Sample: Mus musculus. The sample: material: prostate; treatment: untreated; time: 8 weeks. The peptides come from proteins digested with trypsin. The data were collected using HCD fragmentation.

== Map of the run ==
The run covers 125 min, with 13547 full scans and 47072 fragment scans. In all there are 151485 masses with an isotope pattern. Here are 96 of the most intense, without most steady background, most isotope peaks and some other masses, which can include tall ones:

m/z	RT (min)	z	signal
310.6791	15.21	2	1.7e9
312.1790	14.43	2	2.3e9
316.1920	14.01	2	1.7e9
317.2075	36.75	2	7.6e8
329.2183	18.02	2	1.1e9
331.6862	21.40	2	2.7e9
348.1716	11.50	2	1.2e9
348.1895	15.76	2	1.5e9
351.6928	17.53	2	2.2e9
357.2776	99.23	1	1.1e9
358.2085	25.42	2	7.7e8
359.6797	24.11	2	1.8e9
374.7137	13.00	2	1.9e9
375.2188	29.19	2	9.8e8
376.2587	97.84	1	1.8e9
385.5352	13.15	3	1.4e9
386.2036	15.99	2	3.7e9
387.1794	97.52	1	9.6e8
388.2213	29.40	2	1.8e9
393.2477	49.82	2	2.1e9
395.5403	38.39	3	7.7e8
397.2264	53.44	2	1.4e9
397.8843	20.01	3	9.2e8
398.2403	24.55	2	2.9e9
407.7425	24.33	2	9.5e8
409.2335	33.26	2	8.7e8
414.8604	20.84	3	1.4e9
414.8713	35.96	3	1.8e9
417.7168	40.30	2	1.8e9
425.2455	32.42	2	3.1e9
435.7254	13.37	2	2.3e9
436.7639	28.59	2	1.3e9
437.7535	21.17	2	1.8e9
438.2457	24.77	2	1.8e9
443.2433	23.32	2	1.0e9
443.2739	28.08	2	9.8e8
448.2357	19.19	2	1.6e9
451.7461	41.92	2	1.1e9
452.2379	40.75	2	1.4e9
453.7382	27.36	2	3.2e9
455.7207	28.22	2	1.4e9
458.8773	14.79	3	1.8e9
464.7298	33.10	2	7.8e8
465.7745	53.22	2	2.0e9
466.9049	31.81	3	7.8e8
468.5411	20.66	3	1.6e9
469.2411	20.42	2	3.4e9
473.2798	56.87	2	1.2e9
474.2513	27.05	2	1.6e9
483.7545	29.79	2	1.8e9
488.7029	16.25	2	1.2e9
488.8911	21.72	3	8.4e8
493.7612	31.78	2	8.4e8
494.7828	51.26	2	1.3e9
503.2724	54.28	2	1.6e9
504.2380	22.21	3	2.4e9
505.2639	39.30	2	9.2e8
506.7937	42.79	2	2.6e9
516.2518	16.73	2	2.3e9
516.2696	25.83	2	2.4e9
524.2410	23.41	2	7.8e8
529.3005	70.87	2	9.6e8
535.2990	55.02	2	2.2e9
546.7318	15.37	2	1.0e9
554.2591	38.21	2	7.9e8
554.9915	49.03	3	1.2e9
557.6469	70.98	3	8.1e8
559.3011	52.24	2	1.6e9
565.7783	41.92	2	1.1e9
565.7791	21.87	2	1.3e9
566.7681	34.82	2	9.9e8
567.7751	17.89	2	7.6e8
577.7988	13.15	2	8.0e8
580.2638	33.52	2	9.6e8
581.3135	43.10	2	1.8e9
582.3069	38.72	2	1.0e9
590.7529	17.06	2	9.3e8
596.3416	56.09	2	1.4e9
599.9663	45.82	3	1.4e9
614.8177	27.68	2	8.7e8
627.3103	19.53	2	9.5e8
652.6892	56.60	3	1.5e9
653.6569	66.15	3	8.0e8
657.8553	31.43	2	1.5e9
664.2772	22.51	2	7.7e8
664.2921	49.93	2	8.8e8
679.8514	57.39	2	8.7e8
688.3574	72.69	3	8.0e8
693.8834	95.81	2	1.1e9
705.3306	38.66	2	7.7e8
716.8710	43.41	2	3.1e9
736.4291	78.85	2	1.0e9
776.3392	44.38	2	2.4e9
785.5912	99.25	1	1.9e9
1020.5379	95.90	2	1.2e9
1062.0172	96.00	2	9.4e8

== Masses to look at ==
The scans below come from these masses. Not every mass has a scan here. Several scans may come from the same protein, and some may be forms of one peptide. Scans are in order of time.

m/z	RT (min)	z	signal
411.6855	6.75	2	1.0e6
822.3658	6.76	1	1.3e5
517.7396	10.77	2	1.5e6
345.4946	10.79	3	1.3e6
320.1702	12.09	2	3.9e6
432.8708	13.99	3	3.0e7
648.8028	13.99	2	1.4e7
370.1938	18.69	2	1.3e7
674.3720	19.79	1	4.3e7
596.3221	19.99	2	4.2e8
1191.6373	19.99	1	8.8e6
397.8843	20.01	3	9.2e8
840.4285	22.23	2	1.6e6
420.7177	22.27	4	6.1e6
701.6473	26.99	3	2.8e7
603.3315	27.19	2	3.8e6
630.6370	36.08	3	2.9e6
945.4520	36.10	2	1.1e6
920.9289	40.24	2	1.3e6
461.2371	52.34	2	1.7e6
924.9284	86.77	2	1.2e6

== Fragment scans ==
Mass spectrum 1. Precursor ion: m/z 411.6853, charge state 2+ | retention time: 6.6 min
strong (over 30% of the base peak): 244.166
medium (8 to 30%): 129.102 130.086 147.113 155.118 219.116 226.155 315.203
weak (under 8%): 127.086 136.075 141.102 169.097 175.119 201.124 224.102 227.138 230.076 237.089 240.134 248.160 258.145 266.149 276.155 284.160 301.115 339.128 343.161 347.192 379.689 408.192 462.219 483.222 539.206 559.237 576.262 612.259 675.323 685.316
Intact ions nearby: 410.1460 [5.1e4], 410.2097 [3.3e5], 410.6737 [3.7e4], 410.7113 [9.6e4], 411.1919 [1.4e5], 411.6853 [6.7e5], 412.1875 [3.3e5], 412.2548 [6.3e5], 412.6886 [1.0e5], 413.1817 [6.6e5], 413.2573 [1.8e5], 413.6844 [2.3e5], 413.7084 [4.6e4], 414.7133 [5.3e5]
What it could be:
1. M(+15.99)VNDAEK [very high]
Fragment matches: 129.102 [y1-H2O], 147.113 [y1], 130.086 [y1-NH3], 219.116 [a2], 576.262 [y5], 258.145 [y2-H2O], 347.192 [y3], 379.689 [parent-CH4SO++], 276.155 [y2], 301.115 [NDA internal], 462.219 [y4], 559.237 [y5-NH3], 483.222 [b5-CH4SO], 612.259 [b6-CH4SO]

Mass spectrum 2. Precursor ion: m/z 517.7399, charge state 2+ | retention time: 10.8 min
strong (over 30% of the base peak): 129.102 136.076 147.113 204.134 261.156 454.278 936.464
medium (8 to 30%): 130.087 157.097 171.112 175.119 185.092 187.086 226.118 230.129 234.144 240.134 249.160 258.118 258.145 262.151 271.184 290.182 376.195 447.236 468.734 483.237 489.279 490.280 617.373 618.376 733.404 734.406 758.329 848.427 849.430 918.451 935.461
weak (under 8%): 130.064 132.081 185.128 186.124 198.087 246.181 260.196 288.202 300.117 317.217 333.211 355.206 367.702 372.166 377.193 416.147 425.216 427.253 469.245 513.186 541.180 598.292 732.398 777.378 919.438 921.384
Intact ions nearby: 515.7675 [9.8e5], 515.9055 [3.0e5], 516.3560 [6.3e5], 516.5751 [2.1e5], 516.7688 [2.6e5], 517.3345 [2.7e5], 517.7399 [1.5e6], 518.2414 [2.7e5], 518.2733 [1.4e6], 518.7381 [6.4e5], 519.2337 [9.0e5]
What it could be:
1. LYC(+57.02)ENHAK [high]
Fragment matches: 129.102 [y1-H2O], 136.076 [Imm-Y], 147.113 [y1], 249.160 [a2], 130.087 [y1-NH3], 758.329 [y6], 469.245 [y4], 355.206 [y3], 921.384 [y7], 598.292 [y5]

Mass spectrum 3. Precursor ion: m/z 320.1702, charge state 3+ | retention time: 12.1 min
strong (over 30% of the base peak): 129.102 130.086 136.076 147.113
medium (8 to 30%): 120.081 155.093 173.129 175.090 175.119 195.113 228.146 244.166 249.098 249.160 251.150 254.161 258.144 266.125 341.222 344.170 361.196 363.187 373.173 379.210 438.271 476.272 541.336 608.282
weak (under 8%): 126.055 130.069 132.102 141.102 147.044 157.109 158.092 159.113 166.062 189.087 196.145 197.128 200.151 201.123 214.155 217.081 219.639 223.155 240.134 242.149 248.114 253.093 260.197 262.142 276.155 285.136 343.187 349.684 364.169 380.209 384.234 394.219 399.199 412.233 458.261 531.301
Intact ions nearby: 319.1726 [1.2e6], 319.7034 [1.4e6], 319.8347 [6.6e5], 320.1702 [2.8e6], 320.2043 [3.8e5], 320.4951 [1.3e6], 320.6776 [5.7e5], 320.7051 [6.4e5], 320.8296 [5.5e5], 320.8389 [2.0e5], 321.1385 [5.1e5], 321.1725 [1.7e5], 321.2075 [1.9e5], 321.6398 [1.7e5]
What it could be:
1. RAPSFHDK as its M+1 isotope [low]
2. GAAAGAC(+57.02)KPR [very low]
More than one sequence is compatible with the scan.
Fragment matches (top candidate): 129.102 [y1-H2O], 147.113 [y1], 130.086 [y1-NH3], 120.081 [Imm-F], 228.146 [b2], 200.151 [a2], 412.233 [b4], 384.234 [a4], 262.142 [y2], 394.219 [b4-H2O], 399.199 [y3]

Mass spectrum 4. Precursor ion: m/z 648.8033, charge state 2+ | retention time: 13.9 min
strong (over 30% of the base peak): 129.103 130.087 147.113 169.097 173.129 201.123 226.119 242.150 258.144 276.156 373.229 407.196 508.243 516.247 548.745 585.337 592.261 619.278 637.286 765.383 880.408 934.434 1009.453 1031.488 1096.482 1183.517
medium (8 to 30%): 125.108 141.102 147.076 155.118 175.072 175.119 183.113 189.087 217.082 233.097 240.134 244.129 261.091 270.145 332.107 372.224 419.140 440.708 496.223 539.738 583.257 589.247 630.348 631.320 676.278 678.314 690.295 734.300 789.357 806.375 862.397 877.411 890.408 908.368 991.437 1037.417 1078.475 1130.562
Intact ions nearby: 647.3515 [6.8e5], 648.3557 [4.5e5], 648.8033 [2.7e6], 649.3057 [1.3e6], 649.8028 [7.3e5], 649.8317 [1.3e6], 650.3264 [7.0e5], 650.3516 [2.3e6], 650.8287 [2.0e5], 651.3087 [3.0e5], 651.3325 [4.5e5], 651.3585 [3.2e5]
What it could be:
1. LSSEDKETMEK [very high]
Fragment matches: 147.113 [y1], 129.103 [y1-H2O], 592.261 [y10++], 173.129 [a2], 1096.482 [y9], 130.087 [y1-NH3], 258.144 [y2-H2O], 880.408 [y7], 508.243 [y4], 765.383 [y6], 548.745 [y9++], 1183.517 [y10], 637.286 [y5], 201.123 [b2], 407.196 [y3], 276.156 [y2], 1009.453 [y8], 619.278 [y5-H2O], 270.145 [b3-H2O], 183.113 [b2-H2O], 261.091 [ME internal], 217.082 [SE internal], 244.129 [DK internal], 496.223 [y8-H2O++], 189.087 [SE-CO internal], 440.708 [y7++], 789.357 [b7], 147.076 [SS-CO internal], 583.257 [y10-H2O++], 175.072 [SS internal], 890.408 [b8], 419.140 [SSED internal], 332.107 [SED internal], 991.437 [y8-H2O], 539.738 [y9-H2O++], 862.397 [y7-H2O], 1078.475 [y9-H2O], 233.097 [TM internal]

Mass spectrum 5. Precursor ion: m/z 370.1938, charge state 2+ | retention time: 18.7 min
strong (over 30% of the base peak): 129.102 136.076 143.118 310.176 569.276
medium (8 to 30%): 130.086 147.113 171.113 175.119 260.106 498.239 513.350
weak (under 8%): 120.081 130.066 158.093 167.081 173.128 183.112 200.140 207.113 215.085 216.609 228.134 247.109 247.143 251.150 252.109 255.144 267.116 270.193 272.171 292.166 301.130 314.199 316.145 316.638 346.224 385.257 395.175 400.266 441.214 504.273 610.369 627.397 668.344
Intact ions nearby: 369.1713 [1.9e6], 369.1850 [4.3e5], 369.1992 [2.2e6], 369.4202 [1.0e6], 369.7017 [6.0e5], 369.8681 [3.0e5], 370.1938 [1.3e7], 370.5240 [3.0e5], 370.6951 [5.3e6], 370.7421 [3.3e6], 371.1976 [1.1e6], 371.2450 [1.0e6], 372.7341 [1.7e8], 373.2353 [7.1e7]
What it could be:
1. AVAGMYK [very high]
Fragment matches: 143.118 [a2], 310.176 [y2], 569.276 [y5], 136.076 [Imm-Y], 129.102 [y1-H2O], 147.113 [y1], 171.113 [b2], 260.106 [AGM internal], 130.086 [y1-NH3], 498.239 [y4], 292.166 [y2-H2O], 441.214 [y3], 228.134 [VAG internal], 668.344 [y6]

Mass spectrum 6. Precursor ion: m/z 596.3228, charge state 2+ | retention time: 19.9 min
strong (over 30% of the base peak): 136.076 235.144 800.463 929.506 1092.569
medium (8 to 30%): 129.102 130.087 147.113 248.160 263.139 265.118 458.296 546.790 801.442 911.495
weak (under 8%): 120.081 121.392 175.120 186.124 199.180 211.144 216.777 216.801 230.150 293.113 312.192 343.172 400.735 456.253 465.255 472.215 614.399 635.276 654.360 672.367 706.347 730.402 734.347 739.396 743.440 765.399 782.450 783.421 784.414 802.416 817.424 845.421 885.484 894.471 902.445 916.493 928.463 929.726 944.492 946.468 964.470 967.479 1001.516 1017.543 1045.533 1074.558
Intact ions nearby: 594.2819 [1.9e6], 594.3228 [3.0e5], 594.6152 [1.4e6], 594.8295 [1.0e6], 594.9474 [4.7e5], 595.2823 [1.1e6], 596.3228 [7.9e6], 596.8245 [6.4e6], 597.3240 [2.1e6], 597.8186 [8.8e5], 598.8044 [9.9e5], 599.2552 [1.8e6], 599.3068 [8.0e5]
What it could be:
1. VYEGERPLTK [very high]
Fragment matches: 136.076 [Imm-Y], 929.506 [y8], 235.144 [a2], 800.463 [y7], 1092.569 [y9], 263.139 [b2], 911.495 [y8-H2O], 129.102 [y1-H2O], 147.113 [y1], 265.118 [YE-CO internal], 130.087 [y1-NH3], 458.296 [y4], 248.160 [y2], 546.790 [y9++], 916.493 [a8], 472.215 [EGER internal], 614.399 [y5], 293.113 [YE internal], 465.255 [y8++], 343.172 [GER internal], 782.450 [y7-H2O], 734.347 [b6], 230.150 [y2-H2O], 1074.558 [y9-H2O], 944.492 [b8], 1017.543 [a9], 743.440 [y6], 400.735 [y7++], 312.192 [PLT internal], 1045.533 [b9], 211.144 [PL internal], 456.253 [y8-H2O++]

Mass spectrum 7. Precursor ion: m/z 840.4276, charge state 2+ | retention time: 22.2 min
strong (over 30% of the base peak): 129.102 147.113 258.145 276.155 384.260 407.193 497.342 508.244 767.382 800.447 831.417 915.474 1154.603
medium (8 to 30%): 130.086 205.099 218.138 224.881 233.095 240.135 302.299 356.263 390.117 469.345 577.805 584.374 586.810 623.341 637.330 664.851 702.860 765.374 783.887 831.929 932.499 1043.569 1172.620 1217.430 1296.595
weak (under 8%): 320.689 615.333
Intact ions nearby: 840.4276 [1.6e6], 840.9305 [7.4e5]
Compared with scan 4, the neutral mass is about 383.25 Da heavier. Recurring here: that scan's y1, y2, y3, y4 and y6. Moved by the same mass, divided by the ion's charge: that scan's b2 to 584.374 (b6 here), b7 to 1172.620 (b11 here), y10++ to 783.887 (y14++ here).
What it could be:
1. LGGK(+28.03)LSSEDKETMEK [high]
Fragment matches: 915.474 [b9], 384.260 [b4], 497.342 [b5], 1154.603 [b11-H2O], 767.382 [b14++], 831.417 [parent-H2O++], 508.244 [y4], 800.447 [b8], 258.145 [y2-H2O], 407.193 [y3], 276.155 [y2], 129.102 [y1-H2O], 147.113 [y1], 1043.569 [b10], 584.374 [b6], 577.805 [b11-H2O++], 637.330 [b12++], 831.929 [parent-NH3++], 765.374 [y6], 356.263 [a4], 702.860 [b13++], 783.887 [y14++], 205.099 [TM-CO internal], 233.095 [TM internal], 130.086 [y1-NH3], 1172.620 [b11], 586.810 [b11++], 469.345 [a5], 1296.595 [y11]

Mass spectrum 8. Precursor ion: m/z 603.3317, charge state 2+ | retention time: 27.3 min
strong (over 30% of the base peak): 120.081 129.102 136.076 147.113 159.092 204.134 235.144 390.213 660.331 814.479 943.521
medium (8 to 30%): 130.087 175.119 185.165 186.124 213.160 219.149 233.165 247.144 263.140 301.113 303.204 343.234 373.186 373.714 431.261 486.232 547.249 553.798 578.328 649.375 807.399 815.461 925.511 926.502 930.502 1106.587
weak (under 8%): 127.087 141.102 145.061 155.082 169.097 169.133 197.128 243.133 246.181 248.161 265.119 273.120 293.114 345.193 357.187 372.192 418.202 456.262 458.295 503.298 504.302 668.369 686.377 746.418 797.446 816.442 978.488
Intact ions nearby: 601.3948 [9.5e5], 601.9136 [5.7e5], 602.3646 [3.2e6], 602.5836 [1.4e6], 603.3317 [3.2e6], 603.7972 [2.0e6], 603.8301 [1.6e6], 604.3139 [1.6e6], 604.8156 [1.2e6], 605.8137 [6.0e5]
Relative to scan 6, the neutral mass is about 14.02 Da heavier. Shared peaks include scan 6's b2, y1, y2 and y4. Shifted by that mass, divided by the ion's charge: scan 6's y7 to 814.479, y8 to 943.521, y9 to 1106.587, y9++ to 553.798.
What it could be:
1. VYEGE(+14.02)RPLTK [moderate]
2. VYEGER(+14.02)PLTK [very low]
The doubt is over which residue is modified.
Fragment matches (top candidate): 136.076 [Imm-Y], 943.521 [y8], 235.144 [a2], 814.479 [y7], 147.113 [y1], 129.102 [y1-H2O], 343.234 [y3-H2O], 1106.587 [y9], 130.087 [y1-NH3], 263.140 [b2], 925.511 [y8-H2O], 553.798 [y9++], 486.232 [EGE(+14.02)R internal], 926.502 [y8-NH3], 458.295 [y4], 797.446 [y7-NH3], 248.161 [y2], 357.187 [GE(+14.02)R internal]

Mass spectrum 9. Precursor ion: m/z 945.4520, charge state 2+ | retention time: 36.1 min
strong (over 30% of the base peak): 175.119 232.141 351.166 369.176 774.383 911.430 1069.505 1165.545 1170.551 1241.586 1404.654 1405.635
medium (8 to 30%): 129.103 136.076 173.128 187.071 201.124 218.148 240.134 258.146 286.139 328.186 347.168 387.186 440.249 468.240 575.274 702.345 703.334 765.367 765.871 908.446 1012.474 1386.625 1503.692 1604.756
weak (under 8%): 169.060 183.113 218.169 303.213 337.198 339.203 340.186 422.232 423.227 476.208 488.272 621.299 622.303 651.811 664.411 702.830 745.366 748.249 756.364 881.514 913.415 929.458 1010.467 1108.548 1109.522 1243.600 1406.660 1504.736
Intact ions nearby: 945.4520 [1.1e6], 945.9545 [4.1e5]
What it could be:
1. EGVTVYATGTHAQVEDGR [very high]
Fragment matches: 1404.654 [y13], 1241.586 [y12], 232.141 [y2], 1170.551 [y11], 369.176 [b4-H2O], 1069.505 [y10], 774.383 [y7], 911.430 [y8], 175.119 [y1], 201.124 [VT internal], 187.071 [b2], 468.240 [b5-H2O], 1503.692 [y14], 703.334 [y6], 1012.474 [y9], 347.168 [y3], 173.128 [VT-CO internal], 387.186 [b4], 136.076 [Imm-Y], 286.139 [b3], 575.274 [y5], 702.345 [b7-H2O], 1604.756 [y15], 1386.625 [y13-H2O], 258.146 [a3], 476.208 [y4], 702.830 [y13++], 621.299 [y12++], 756.364 [y7-H2O], 169.060 [b2-H2O], 183.113 [VT-H2O internal]

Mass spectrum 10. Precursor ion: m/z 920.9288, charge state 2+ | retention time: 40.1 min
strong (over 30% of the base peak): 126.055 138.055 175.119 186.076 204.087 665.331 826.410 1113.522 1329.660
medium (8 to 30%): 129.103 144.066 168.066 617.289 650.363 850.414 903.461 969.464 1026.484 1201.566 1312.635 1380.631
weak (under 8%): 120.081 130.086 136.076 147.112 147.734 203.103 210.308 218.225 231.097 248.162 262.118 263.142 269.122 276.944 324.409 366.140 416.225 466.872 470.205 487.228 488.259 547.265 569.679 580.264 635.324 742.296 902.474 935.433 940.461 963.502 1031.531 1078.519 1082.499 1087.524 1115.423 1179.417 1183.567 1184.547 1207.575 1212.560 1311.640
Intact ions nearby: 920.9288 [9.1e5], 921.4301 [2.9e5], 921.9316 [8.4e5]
What it could be: unknown

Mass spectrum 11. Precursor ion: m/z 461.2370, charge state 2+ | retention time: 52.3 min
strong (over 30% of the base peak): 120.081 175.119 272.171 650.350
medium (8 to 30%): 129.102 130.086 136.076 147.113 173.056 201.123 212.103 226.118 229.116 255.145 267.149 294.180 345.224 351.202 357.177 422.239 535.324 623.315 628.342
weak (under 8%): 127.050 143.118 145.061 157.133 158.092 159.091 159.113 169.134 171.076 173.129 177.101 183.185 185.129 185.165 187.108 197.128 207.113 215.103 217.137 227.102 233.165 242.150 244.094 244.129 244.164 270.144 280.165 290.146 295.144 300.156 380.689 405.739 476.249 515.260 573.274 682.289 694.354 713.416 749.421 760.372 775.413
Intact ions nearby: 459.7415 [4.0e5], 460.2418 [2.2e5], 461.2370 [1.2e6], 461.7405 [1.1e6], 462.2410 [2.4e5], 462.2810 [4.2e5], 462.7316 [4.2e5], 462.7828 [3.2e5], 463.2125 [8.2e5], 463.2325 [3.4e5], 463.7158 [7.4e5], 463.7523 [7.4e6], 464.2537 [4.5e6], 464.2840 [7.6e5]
What it could be:
1. DGVDLAGFK [very high]
Fragment matches: 120.081 [Imm-F], 650.350 [y6], 129.102 [y1-H2O], 351.202 [y3], 147.113 [y1], 422.239 [y4], 130.086 [y1-NH3], 357.177 [DLAG internal], 535.324 [y5], 294.180 [y2], 173.056 [b2], 145.061 [a2], 242.150 [LAG internal], 300.156 [DLA internal], 749.421 [y7], 244.129 [a3]

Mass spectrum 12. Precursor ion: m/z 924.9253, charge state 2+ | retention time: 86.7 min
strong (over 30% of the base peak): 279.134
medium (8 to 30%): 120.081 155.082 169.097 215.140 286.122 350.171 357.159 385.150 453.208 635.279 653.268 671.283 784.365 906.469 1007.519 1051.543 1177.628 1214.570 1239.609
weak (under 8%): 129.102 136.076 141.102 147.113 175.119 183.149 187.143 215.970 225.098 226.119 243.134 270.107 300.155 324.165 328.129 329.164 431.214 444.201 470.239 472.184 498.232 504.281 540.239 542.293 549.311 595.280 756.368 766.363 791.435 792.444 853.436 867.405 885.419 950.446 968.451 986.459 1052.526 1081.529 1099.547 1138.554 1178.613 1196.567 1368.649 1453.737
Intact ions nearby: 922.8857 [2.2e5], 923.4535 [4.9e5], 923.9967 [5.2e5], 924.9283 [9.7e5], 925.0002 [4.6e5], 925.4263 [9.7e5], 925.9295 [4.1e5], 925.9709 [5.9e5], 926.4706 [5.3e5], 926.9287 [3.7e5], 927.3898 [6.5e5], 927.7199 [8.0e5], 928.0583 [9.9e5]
What it could be:
1. HSVESMITTLDPGMAPY [very high]
Fragment matches: 279.134 [y2], 1214.570 [b11], 784.365 [b7], 155.082 [PG internal], 286.122 [PGM internal], 671.283 [b6], 215.140 [IT internal], 357.159 [PGMA internal], 653.268 [b6-H2O], 350.171 [y3], 169.097 [AP internal], 453.208 [b4], 635.279 [y6], 225.098 [b2], 141.102 [AP-CO internal], 136.076 [Imm-Y], 1081.529 [b10-H2O], 867.405 [b8-H2O], 766.363 [b7-H2O], 1099.547 [b10], 968.451 [b9-H2O], 540.239 [b5], 885.419 [b8], 986.459 [b9], 1196.567 [b11-H2O], 270.107 [DPG internal], 187.143 [IT-CO internal], 756.368 [a7], 431.214 [TTLD internal], 1368.649 [b13], 324.165 [b3]

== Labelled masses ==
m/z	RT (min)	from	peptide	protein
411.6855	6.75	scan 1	M(+15.99)VNDAEK	Hspa5
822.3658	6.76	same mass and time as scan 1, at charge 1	M(+15.99)VNDAEK	Hspa5
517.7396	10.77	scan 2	LYC(+57.02)ENHAK	Pdlim4
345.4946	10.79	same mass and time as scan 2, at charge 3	LYC(+57.02)ENHAK	Pdlim4
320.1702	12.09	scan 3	RAPSFHDK as its M+1 isotope (uncertain)	-
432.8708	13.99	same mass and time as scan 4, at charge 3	LSSEDKETMEK	Hspa5
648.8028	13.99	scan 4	LSSEDKETMEK	Hspa5
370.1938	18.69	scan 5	AVAGMYK	Prrc1
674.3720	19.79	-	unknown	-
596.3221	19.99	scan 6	VYEGERPLTK	Hspa5
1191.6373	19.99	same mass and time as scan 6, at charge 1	VYEGERPLTK	Hspa5
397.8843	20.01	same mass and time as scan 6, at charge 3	VYEGERPLTK	Hspa5
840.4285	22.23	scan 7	LGGK(+28.03)LSSEDKETMEK	Hspa5
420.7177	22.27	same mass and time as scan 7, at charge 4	LGGK(+28.03)LSSEDKETMEK	Hspa5
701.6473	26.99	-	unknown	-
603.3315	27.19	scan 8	VYEGE(+14.02)RPLTK (site uncertain)	Hspa5
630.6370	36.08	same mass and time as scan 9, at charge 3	EGVTVYATGTHAQVEDGR	Pycr1
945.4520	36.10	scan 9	EGVTVYATGTHAQVEDGR	Pycr1
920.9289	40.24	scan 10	unknown	-
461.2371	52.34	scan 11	DGVDLAGFK	Col14a1
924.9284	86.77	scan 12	HSVESMITTLDPGMAPY	Prrc1

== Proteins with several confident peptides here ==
- Scans 1, 4, 6, 7 and 8: 4 peptides of Endoplasmic reticulum chaperone BiP (Hspa5, P20029). These scans cover residues 466-475, 542-548 and 583-597 of its 655 residues.
- Scans 5 and 12: 2 peptides of Protein PRRC1 (Prrc1, Q3UPH1). These scans cover residues 233-249 and 429-435 of its 443 residues.